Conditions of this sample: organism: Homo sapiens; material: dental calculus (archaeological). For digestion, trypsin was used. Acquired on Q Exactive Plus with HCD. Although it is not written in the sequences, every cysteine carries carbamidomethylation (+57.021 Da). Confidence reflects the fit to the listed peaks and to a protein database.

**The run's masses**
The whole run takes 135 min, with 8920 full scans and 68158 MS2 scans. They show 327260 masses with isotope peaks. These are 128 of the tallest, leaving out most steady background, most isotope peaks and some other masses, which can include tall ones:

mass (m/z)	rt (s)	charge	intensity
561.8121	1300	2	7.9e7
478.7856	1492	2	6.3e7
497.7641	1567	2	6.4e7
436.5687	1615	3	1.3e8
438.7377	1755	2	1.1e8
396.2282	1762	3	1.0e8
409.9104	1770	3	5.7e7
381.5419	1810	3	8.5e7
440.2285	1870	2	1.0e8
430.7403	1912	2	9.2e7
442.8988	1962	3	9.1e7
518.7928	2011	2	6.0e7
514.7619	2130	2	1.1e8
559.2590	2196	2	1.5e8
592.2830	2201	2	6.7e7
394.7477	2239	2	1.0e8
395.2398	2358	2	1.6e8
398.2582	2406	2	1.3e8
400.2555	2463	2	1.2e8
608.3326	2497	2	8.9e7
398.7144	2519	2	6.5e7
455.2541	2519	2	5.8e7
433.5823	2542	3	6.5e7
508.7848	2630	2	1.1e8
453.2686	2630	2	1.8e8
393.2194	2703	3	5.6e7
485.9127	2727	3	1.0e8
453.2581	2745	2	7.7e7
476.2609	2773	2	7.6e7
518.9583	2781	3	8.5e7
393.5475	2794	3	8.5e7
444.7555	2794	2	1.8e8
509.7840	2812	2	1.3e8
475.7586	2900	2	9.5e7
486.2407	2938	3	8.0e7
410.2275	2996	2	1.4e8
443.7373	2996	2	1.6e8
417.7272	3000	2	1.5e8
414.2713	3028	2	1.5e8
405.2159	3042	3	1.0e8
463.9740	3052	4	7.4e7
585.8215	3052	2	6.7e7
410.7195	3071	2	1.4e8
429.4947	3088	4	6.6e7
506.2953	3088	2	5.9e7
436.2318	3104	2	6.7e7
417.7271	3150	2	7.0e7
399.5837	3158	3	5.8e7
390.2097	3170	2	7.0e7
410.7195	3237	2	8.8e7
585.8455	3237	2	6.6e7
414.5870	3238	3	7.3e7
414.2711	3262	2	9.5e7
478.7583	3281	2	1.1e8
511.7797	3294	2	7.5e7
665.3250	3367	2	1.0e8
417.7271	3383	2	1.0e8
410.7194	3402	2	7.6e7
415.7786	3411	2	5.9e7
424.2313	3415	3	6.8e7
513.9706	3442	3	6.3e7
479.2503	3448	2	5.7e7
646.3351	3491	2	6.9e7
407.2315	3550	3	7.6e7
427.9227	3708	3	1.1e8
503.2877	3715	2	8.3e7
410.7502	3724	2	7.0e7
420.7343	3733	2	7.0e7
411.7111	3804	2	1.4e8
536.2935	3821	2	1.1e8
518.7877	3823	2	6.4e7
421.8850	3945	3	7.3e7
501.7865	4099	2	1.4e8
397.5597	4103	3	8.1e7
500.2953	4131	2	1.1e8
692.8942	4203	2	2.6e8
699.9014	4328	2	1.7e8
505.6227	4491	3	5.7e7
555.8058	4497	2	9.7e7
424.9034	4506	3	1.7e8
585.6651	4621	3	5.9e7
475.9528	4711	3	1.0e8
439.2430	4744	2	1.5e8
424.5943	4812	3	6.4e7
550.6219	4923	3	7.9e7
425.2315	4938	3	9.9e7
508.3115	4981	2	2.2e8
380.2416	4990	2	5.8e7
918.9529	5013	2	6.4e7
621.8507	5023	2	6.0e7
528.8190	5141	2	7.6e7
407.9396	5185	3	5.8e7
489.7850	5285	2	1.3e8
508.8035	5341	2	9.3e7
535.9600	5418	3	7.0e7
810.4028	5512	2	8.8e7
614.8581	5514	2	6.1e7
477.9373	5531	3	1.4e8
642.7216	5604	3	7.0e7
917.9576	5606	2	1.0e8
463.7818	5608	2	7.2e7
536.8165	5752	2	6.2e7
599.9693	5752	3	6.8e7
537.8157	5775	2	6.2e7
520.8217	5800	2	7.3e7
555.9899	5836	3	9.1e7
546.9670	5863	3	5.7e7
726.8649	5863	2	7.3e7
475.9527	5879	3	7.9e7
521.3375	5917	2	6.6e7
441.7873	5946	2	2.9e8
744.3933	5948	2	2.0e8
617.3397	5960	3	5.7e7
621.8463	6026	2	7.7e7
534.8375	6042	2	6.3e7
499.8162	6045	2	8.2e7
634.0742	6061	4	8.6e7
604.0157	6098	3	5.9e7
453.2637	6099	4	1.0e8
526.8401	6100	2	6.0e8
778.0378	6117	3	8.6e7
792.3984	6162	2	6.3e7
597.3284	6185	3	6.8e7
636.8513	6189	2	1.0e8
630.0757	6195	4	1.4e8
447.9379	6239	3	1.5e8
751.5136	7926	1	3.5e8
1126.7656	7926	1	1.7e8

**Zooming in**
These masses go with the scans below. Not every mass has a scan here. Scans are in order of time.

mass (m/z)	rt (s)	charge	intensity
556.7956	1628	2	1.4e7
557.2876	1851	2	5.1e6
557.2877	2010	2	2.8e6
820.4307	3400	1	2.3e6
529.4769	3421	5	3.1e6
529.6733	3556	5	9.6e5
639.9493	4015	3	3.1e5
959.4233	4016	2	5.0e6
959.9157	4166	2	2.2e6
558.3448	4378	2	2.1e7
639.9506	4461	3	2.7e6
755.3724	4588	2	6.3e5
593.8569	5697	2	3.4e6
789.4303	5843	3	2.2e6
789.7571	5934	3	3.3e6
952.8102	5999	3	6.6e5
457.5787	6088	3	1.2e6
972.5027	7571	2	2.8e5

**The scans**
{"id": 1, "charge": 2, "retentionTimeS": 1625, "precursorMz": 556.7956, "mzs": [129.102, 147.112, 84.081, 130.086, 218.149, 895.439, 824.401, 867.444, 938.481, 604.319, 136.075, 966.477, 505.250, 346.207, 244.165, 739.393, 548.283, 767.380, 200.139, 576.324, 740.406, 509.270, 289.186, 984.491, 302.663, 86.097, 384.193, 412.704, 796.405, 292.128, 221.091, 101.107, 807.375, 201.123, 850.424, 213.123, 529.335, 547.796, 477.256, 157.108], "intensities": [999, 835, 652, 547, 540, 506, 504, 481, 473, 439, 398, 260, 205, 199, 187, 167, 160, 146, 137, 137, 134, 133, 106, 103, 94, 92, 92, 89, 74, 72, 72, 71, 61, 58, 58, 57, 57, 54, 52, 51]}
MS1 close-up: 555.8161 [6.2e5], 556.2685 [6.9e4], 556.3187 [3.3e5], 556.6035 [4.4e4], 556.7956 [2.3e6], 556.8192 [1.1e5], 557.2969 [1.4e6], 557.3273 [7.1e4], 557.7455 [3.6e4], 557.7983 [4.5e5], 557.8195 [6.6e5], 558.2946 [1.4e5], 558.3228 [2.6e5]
Best hit: RSNFVYGAAK
Assignment confidence: very strong
Runners-up: -
Assigned peaks: 147.11 y1+, 218.15 y2+, 289.19 y3+, 346.21 y4+, 509.27 y5+, 505.25 b4+, 604.32 b5+, 302.66 b5++, 767.38 b6+, 384.19 b6++, 824.40 b7+, 412.70 b7++, 895.44 b8+, 966.48 b9+, 129.10 y1-H2O+, 130.09 y1-NH3+, 200.14 y2-H2O+, 201.12 y2-NH3+, 807.38 b7-NH3+, 477.26 a4+, 576.32 a5+, 796.41 a7+, 867.44 a8+, 938.48 a9+, 548.28 precursor-NH3++, 221.09 int YG, 292.13 int YGA, 84.08 imm(K-NH3), 101.11 imm(K), 136.08 imm(Y)

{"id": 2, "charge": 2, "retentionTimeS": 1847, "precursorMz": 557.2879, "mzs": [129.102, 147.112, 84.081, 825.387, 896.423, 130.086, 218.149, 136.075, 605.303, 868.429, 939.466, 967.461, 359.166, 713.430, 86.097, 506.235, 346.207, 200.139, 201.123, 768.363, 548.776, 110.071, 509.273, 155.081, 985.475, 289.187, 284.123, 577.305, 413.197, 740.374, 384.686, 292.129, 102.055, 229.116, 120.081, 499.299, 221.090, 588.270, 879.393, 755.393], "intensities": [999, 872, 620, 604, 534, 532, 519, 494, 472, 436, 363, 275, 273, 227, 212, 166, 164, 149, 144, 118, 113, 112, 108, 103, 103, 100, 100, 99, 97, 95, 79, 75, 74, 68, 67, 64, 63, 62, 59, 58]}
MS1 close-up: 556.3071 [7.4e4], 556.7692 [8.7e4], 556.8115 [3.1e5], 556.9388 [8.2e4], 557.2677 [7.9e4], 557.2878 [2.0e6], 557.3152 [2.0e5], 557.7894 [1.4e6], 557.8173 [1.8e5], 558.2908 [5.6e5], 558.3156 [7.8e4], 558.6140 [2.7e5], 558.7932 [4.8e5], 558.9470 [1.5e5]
Relative to scan 1, the neutral mass is about 0.98 Da heavier. Shared peaks include that scan's y1+, y2+, y3+, y4+ and y5+. Shifted by that mass, divided by the ion's charge: scan 1's b4+ to 506.24, b5+ to 605.30, b6+ to 768.36, b6++ to 384.69, b7+ to 825.39.
Best hit: RSN[+0.9840]FVYGAAK
Assignment confidence: very strong
Runners-up: -
Assigned peaks: 147.11 y1+, 218.15 y2+, 289.19 y3+, 346.21 y4+, 509.27 y5+, 359.17 b3+, 506.24 b4+, 605.30 b5+, 768.36 b6+, 384.69 b6++, 825.39 b7+, 413.20 b7++, 896.42 b8+, 967.46 b9+, 129.10 y1-H2O+, 130.09 y1-NH3+, 200.14 y2-H2O+, 201.12 y2-NH3+, 588.27 b5-NH3+, 879.39 b8-NH3+, 577.31 a5+, 740.37 a6+, 868.43 a8+, 939.47 a9+, 548.78 precursor-NH3++, 221.09 int YG, 292.13 int YGA, 84.08 imm(K-NH3), 120.08 imm(F), 136.08 imm(Y)

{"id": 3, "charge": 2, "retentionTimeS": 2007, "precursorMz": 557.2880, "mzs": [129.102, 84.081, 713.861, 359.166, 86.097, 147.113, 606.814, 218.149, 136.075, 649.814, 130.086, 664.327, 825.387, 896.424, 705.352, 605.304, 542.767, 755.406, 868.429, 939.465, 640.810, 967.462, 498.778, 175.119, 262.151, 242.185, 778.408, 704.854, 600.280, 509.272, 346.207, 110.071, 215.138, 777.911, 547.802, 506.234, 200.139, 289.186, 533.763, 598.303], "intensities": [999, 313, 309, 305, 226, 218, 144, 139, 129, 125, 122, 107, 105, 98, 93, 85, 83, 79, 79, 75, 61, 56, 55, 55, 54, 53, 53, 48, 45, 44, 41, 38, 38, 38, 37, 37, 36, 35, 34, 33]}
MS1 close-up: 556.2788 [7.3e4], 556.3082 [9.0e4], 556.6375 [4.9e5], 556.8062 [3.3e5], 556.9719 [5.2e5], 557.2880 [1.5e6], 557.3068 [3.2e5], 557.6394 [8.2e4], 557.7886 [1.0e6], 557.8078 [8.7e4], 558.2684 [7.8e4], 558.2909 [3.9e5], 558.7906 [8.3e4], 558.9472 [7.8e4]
Same precursor as scan 2, but 3 min later. The peaks in common include scan 2's b7+, b8+, b9+, y1+, y2+, y3+, y4+ and y5+.
Best hit: RSN[+0.9840]FVYGAAK
Assignment confidence: very strong
Runners-up: -
Assigned peaks: 147.11 y1+, 218.15 y2+, 289.19 y3+, 346.21 y4+, 509.27 y5+, 755.41 y7+, 359.17 b3+, 506.23 b4+, 605.30 b5+, 825.39 b7+, 896.42 b8+, 967.46 b9+, 129.10 y1-H2O+, 130.09 y1-NH3+, 200.14 y2-H2O+, 868.43 a8+, 939.47 a9+, 84.08 imm(K-NH3), 136.08 imm(Y)

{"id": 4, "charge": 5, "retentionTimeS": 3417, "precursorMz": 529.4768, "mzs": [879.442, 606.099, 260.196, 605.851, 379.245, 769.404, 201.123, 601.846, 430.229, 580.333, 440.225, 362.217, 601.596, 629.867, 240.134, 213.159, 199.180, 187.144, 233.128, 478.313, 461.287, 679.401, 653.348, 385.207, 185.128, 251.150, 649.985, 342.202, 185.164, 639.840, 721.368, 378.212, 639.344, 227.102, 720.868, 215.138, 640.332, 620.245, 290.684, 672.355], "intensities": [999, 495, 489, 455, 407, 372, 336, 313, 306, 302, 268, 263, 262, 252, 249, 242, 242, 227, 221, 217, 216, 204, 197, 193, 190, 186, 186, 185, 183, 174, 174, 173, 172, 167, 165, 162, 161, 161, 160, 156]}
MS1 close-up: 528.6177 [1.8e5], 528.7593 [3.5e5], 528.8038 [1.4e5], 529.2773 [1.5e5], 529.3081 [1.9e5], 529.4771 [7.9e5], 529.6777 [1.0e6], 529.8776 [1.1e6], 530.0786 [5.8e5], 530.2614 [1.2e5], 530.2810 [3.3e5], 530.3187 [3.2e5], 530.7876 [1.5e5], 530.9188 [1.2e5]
Best hit: KLHVFAGSEHPYAAQKPETYEIK
Assignment confidence: strong
Runners-up: -
Assigned peaks: 260.20 y2+, 653.35 y5+, 879.44 y7+, 440.23 y7++, 639.34 y11++, 720.87 y12++, 769.40 y13++, 649.99 y17+++, 379.25 b3+, 478.31 b4+, 362.22 b3-NH3+, 461.29 b4-NH3+, 639.84 y11++ isotope, 721.37 y12++ isotope

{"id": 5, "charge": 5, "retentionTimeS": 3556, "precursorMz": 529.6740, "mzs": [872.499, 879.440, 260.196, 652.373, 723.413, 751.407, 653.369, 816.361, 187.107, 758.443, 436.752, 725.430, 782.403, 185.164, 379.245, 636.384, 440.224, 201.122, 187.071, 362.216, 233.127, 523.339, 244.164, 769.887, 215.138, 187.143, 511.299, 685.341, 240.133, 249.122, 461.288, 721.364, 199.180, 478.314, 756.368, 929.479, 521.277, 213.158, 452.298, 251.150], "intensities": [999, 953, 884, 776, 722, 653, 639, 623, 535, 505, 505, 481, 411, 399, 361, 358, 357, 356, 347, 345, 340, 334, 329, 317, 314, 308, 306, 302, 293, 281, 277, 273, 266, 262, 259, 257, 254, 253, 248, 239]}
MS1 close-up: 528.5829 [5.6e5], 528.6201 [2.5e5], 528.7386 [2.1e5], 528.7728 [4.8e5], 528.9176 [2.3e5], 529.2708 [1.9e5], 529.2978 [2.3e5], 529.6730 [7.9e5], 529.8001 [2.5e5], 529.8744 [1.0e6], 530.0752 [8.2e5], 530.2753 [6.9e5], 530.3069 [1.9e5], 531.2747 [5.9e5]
Relative to scan 4, this peptide measures about 0.99 Da heavier. Shared peaks include that scan's b3+, b4+, y2+, y7+ and y7++. Moved by the same mass, divided by the ion's charge: scan 4's y12++ to 721.36, y13++ to 769.89.
Best hit: KLHVFAGSEHPYAAQ[+0.9840]KPETYEIK
Assignment confidence: strong
Runners-up: -
Assigned peaks: 260.20 y2+, 782.40 y6+, 879.44 y7+, 440.22 y7++, 721.36 y12++, 769.89 y13++, 379.25 b3+, 478.31 b4+, 362.22 b3-NH3+, 461.29 b4-NH3+

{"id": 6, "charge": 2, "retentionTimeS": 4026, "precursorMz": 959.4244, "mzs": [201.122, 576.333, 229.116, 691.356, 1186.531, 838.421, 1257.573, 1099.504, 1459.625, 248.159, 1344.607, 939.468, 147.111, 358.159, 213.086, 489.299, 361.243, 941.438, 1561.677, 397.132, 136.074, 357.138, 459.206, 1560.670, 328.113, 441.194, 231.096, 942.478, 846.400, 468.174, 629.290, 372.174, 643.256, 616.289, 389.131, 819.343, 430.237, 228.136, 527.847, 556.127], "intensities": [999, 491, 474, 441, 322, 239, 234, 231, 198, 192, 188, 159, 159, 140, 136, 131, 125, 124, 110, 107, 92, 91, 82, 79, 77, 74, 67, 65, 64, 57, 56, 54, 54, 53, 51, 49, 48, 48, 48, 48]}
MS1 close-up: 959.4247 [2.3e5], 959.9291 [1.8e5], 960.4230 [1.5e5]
Best hit: DIETDSASCTFDSQLTK
Assignment confidence: very strong
Runners-up: -
Assigned peaks: 147.11 y1+, 248.16 y2+, 361.24 y3+, 489.30 y4+, 576.33 y5+, 691.36 y6+, 838.42 y7+, 939.47 y8+, 1099.50 y9+, 1186.53 y10+, 1257.57 y11+, 629.29 y11++, 1344.61 y12+, 1459.63 y13+, 1560.67 y14+, 229.12 b2+, 358.16 b3+, 459.21 b4+, 819.34 b8+, 441.19 b4-H2O+, 643.26 b6-H2O+, 201.12 a2+, 213.09 int ET-H2O, 231.10 int ET, 1561.68 y14+ isotope

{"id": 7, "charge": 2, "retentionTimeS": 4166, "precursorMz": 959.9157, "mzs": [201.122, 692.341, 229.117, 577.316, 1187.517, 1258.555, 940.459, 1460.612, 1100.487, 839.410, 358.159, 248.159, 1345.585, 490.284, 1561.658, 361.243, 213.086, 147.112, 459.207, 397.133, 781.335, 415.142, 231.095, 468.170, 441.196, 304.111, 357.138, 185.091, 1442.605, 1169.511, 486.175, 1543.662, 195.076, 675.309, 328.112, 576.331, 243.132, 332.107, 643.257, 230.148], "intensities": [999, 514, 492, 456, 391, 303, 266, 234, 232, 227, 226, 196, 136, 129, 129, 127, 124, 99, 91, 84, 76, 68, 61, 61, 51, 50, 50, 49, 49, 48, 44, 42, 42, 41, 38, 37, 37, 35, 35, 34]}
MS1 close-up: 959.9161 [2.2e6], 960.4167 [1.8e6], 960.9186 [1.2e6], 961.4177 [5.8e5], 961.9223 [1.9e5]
Relative to scan 6, the neutral mass is about 0.98 Da heavier. The peaks in common include scan 6's b2+, b3+, b4+, y1+, y2+ and y3+. Moved by the same mass: that scan's y4+ to 490.28, y5+ to 577.32, y6+ to 692.34, y7+ to 839.41, y8+ to 940.46.
Best hit: DIETDSASCTFDSQ[+0.9840]LTK
Assignment confidence: very strong
Runners-up: -
Assigned peaks: 147.11 y1+, 248.16 y2+, 361.24 y3+, 490.28 y4+, 577.32 y5+, 692.34 y6+, 839.41 y7+, 940.46 y8+, 1100.49 y9+, 1187.52 y10+, 1258.56 y11+, 1345.59 y12+, 1460.61 y13+, 1561.66 y14+, 781.34 y14++, 229.12 b2+, 358.16 b3+, 459.21 b4+, 230.15 y2-H2O+, 675.31 y6-NH3+, 1169.51 y10-H2O+, 1442.61 y13-H2O+, 1543.66 y14-H2O+, 441.20 b4-H2O+, 643.26 b6-H2O+, 201.12 a2+, 213.09 int ET-H2O, 231.10 int ET, 243.13 int IE, 304.11 int TDS, 332.11 int DSQ[+0.9840]

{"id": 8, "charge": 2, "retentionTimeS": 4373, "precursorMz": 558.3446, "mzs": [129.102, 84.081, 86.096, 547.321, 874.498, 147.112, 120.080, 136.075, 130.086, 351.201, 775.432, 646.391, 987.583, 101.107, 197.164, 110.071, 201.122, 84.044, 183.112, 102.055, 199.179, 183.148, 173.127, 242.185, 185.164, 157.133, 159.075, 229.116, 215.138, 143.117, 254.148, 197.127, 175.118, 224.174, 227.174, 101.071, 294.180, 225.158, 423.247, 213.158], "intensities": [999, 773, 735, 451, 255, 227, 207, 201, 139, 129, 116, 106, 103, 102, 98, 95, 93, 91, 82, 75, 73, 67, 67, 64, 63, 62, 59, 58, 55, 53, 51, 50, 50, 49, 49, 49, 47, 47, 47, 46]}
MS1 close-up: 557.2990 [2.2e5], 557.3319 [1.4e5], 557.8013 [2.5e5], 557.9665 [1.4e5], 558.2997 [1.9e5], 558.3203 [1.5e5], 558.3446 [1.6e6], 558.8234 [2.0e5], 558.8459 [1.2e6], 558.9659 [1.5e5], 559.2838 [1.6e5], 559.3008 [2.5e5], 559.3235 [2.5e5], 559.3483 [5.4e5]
Best hit: KLVEVPVGFK
Assignment confidence: very strong
Runners-up: -
Assigned peaks: 147.11 y1+, 294.18 y2+, 351.20 y3+, 547.32 y5+, 646.39 y6+, 775.43 y7+, 874.50 y8+, 987.58 y9+, 242.19 b2+, 129.10 y1-H2O+, 130.09 y1-NH3+, 224.17 b2-H2O+, 225.16 b2-NH3+, 101.11 a1+, 185.16 int LV-CO, 197.13 int VP, 201.12 int VE-CO, 213.16 int LV, 229.12 int VE, 254.15 int PVG, 84.04 imm(E-H2O), 84.08 imm(K-NH3), 86.10 imm(L/I), 102.06 imm(E), 120.08 imm(F)

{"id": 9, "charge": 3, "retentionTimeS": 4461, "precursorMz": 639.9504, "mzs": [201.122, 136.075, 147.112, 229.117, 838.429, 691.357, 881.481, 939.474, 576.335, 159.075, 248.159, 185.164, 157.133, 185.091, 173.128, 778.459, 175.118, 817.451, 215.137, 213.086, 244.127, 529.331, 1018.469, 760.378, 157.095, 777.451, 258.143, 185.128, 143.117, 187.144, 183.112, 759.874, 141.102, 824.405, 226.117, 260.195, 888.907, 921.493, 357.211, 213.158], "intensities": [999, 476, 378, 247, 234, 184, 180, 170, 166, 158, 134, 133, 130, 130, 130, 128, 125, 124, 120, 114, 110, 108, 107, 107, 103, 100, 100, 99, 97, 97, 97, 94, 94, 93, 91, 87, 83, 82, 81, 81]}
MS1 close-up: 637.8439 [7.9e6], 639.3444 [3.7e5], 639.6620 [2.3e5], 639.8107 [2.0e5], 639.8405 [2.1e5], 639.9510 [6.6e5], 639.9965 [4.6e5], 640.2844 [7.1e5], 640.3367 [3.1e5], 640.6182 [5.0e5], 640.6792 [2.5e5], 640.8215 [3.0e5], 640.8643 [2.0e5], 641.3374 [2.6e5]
Same neutral mass as scan 6, in a different charge state, but 7 min later. The peaks in common include that scan's b2+, y1+, y2+, y5+, y6+, y7+ and y8+.
Best hit: DIETDSASCTFDSQLTK
Assignment confidence: strong
Runners-up: -
Assigned peaks: 147.11 y1+, 248.16 y2+, 576.34 y5+, 691.36 y6+, 838.43 y7+, 939.47 y8+, 229.12 b2+, 201.12 a2+

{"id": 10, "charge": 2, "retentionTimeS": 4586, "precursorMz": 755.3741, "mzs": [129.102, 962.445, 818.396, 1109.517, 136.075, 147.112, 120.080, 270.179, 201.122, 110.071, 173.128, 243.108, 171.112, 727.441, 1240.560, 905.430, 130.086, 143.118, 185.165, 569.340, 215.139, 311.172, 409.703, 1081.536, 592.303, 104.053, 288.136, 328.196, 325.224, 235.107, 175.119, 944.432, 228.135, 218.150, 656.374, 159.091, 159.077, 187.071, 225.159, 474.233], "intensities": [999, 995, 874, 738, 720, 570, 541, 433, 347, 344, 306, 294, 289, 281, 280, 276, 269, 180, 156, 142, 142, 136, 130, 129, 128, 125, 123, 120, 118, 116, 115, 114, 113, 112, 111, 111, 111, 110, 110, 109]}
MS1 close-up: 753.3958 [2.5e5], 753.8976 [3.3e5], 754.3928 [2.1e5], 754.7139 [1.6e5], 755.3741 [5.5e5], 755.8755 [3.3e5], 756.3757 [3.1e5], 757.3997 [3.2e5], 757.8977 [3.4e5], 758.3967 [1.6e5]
Best hit: IGVMFGSPETTTGGR
Assignment confidence: very strong
Runners-up: -
Assigned peaks: 175.12 y1+, 592.30 y6+, 818.40 y8+, 409.70 y8++, 905.43 y9+, 962.45 y10+, 1109.52 y11+, 1240.56 y12+, 171.11 b2+, 270.18 b3+, 474.23 y5-NH3+, 944.43 y10-H2O+, 143.12 a2+, 159.08 int TG, 288.14 int GVM, 104.05 imm(M), 120.08 imm(F)

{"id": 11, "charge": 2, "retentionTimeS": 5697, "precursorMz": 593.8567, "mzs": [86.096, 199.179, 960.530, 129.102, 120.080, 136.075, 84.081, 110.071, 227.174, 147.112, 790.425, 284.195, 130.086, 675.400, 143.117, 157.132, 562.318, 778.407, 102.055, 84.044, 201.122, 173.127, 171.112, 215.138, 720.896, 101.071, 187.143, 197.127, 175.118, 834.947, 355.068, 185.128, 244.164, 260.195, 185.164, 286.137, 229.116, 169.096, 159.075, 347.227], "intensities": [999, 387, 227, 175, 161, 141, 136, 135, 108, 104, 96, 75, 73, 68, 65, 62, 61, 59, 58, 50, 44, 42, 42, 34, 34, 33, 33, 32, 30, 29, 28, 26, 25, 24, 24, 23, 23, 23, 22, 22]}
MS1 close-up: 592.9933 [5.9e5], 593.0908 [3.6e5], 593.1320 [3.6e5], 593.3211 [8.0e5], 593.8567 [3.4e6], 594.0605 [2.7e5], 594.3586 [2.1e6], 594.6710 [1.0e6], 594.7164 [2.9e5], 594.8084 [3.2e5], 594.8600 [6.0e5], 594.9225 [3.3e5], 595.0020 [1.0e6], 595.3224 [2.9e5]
Best hit: IIGIDLGGTSIK
Assignment confidence: very strong
Runners-up: -
Assigned peaks: 147.11 y1+, 260.20 y2+, 347.23 y3+, 562.32 y6+, 675.40 y7+, 790.43 y8+, 960.53 y10+, 227.17 b2+, 284.20 b3+, 129.10 y1-H2O+, 130.09 y1-NH3+, 199.18 a2+, 143.12 int IG-CO, 159.08 int GT, 171.11 int IG, 173.13 int SI-CO, 201.12 int SI, 229.12 int ID, 286.14 int GID, 84.08 imm(K-NH3), 86.10 imm(L/I)

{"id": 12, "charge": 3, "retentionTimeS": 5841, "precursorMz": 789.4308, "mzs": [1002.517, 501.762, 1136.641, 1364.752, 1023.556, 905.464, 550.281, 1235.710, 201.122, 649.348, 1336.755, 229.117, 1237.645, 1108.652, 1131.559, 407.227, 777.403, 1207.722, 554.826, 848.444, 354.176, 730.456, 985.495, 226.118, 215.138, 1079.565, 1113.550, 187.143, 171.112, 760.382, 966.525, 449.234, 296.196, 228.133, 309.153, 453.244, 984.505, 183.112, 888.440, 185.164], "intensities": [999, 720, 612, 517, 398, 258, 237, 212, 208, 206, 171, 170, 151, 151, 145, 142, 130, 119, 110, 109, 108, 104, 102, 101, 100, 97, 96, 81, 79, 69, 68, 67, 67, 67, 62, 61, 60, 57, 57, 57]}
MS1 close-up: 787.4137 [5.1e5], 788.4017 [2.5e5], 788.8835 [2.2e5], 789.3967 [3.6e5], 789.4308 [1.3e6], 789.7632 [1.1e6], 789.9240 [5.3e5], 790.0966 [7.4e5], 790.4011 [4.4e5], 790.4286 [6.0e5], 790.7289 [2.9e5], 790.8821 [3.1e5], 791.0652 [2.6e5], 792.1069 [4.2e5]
Best hit: LTFVRVYSGLVEPGAQVTNSTK
Assignment confidence: very strong
Runners-up: -
Assigned peaks: 449.23 y4+, 550.28 y5+, 649.35 y6+, 777.40 y7+, 848.44 y8+, 905.46 y9+, 1002.52 y10+, 501.76 y10++, 1131.56 y11+, 215.14 b2+, 1023.56 b9+, 1136.64 b10+, 1235.71 b11+, 1364.75 b12+, 760.38 y7-NH3+, 888.44 y9-NH3+, 984.51 y10-H2O+, 985.50 y10-NH3+, 1113.55 y11-H2O+, 187.14 a2+, 1108.65 a10+, 1207.72 a11+, 1336.76 a12+, 171.11 int GL, 183.11 int VT-H2O, 201.12 int VT, 226.12 int PGA, 228.13 int QV, 229.12 int VE, 354.18 int PGAQ, 453.24 int PGAQV

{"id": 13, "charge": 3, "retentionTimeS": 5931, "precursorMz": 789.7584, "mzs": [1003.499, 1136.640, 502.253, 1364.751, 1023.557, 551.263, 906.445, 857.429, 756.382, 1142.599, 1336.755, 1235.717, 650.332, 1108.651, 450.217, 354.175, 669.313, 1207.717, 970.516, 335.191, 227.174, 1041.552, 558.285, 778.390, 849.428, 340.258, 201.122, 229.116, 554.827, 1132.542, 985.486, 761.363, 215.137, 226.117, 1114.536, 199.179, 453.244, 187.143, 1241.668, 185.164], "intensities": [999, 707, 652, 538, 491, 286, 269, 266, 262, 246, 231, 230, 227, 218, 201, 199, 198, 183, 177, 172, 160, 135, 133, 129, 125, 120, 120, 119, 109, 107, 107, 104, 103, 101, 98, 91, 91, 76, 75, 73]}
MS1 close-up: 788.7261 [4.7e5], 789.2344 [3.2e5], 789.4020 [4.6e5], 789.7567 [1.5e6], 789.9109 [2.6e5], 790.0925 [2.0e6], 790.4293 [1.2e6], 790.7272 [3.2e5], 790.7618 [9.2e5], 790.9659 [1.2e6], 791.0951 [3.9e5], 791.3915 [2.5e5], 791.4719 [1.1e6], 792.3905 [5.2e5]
Relative to scan 12, the neutral mass is about 0.98 Da heavier. The peaks in common include that scan's b2+, b9+, b10+, b11+ and b12+. Shifted by that mass: scan 12's y4+ to 450.22, y5+ to 551.26, y6+ to 650.33, y7+ to 778.39, y8+ to 849.43.
Best hit: LTFVRVYSGLVEPGAQVTN[+0.9840]STK
Assignment confidence: very strong
Runners-up: -
Assigned peaks: 335.19 y3+, 450.22 y4+, 551.26 y5+, 650.33 y6+, 778.39 y7+, 849.43 y8+, 906.45 y9+, 1003.50 y10+, 502.25 y10++, 1132.54 y11+, 215.14 b2+, 1023.56 b9+, 1136.64 b10+, 1235.72 b11+, 1364.75 b12+, 761.36 y7-NH3+, 985.49 y10-H2O+, 1114.54 y11-H2O+, 187.14 a2+, 1108.65 a10+, 1207.72 a11+, 1336.76 a12+, 201.12 int VT, 226.12 int PGA, 229.12 int VE, 354.18 int PGAQ, 453.24 int PGAQV

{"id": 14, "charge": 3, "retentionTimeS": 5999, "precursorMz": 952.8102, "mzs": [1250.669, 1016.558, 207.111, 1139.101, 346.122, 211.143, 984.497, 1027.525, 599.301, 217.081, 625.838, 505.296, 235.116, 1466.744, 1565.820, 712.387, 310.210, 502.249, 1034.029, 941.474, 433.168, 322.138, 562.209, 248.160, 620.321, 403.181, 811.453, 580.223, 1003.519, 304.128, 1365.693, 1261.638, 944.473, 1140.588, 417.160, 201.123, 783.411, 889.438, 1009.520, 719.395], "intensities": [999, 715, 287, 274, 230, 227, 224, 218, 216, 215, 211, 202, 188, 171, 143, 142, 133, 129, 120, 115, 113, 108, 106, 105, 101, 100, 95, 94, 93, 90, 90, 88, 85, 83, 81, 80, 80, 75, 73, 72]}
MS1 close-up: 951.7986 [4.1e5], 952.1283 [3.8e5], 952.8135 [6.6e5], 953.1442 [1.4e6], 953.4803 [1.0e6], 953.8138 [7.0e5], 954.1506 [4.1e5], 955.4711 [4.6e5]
Best hit: AYSEEPLVSSDIVTDPHPSIVDSGLTK
Assignment confidence: very strong
Runners-up: -
Assigned peaks: 248.16 y2+, 505.30 y5+, 620.32 y6+, 719.40 y7+, 1016.56 y10+, 1250.67 y12+, 625.84 y12++, 1365.69 y13+, 1466.74 y14+, 1565.82 y15+, 783.41 y15++, 984.50 y19++, 1034.03 y20++, 1139.10 y22++, 322.14 b3+, 580.22 b5+, 201.12 y4-NH3++, 304.13 b3-H2O+, 433.17 b4-H2O+, 562.21 b5-H2O+, 207.11 a2+, 211.14 int PL, 217.08 int SE, 310.21 int PLV, 346.12 int SEE, 403.18 int SSDI, 599.30 int PLVSSD

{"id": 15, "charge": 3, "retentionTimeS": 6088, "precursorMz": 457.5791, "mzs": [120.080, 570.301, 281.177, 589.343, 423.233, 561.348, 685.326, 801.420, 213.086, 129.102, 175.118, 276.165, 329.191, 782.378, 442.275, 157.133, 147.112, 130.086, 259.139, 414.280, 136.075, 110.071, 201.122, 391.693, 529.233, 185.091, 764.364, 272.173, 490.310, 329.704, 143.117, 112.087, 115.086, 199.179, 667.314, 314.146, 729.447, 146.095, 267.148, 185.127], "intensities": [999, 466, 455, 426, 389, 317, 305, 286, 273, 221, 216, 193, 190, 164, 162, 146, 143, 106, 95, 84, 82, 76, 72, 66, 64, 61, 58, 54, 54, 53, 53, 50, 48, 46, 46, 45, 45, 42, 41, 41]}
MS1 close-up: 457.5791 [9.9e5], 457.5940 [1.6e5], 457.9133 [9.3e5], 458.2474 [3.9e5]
Best hit: ATRLFPDFFTR
Assignment confidence: very strong
Runners-up: -
Assigned peaks: 175.12 y1+, 276.17 y2+, 423.23 y3+, 570.30 y4+, 685.33 y5+, 782.38 y6+, 391.69 y6++, 329.19 b3+, 442.28 b4+, 589.34 b5+, 801.42 b7+, 259.14 y2-NH3+, 667.31 y5-H2O+, 764.36 y6-H2O+, 414.28 a4+, 561.35 a5+, 185.09 int PD-CO, 213.09 int PD, 112.09 imm(R-NH3), 120.08 imm(F)

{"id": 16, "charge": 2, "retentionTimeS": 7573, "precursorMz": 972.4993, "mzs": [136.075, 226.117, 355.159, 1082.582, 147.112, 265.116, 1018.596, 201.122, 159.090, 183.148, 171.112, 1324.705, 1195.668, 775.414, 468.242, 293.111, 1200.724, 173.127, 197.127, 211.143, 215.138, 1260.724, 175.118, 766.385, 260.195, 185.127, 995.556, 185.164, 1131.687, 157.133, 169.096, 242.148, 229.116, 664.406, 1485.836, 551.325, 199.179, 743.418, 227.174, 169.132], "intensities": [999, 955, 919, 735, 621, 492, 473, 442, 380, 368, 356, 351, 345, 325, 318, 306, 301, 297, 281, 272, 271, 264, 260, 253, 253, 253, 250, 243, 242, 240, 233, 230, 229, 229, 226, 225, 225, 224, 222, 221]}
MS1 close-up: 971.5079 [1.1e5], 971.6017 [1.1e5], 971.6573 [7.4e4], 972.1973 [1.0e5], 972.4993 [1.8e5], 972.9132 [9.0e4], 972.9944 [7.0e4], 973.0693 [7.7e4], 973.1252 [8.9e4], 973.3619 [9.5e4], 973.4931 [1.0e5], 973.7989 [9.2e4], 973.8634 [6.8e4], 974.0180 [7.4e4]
Best hit: EYTPQEISAM[+15.9949]ILQYLK at M+1
Assignment confidence: very strong
Runners-up: -
Assigned peaks: 147.11 y1+, 260.20 y2+, 551.33 y4+, 664.41 y5+, 995.56 y8+, 1082.58 y9+, 1195.67 y10+, 1324.71 y11+, 775.41 y13++, 293.11 b2+, 743.42 y13-CH4SO++, 265.12 a2+, 355.16 int PQE, 468.24 int PQEI, 136.08 imm(Y)

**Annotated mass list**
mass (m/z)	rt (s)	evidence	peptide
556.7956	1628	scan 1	RSNFVYGAAK
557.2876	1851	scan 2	RSN[+0.9840]FVYGAAK
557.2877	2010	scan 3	RSN[+0.9840]FVYGAAK
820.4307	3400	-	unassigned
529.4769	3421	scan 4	KLHVFAGSEHPYAAQKPETYEIK
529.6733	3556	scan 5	KLHVFAGSEHPYAAQ[+0.9840]KPETYEIK
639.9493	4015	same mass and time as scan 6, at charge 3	DIETDSASCTFDSQLTK
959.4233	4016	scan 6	DIETDSASCTFDSQLTK
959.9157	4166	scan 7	DIETDSASCTFDSQ[+0.9840]LTK
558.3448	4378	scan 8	KLVEVPVGFK
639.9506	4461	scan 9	DIETDSASCTFDSQLTK
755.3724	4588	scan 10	IGVMFGSPETTTGGR
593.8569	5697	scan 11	IIGIDLGGTSIK
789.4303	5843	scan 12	LTFVRVYSGLVEPGAQVTNSTK
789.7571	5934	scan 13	LTFVRVYSGLVEPGAQVTN[+0.9840]STK
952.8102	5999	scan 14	AYSEEPLVSSDIVTDPHPSIVDSGLTK
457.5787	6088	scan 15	ATRLFPDFFTR
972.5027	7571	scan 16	EYTPQEISAM[+15.9949]ILQYLK at M+1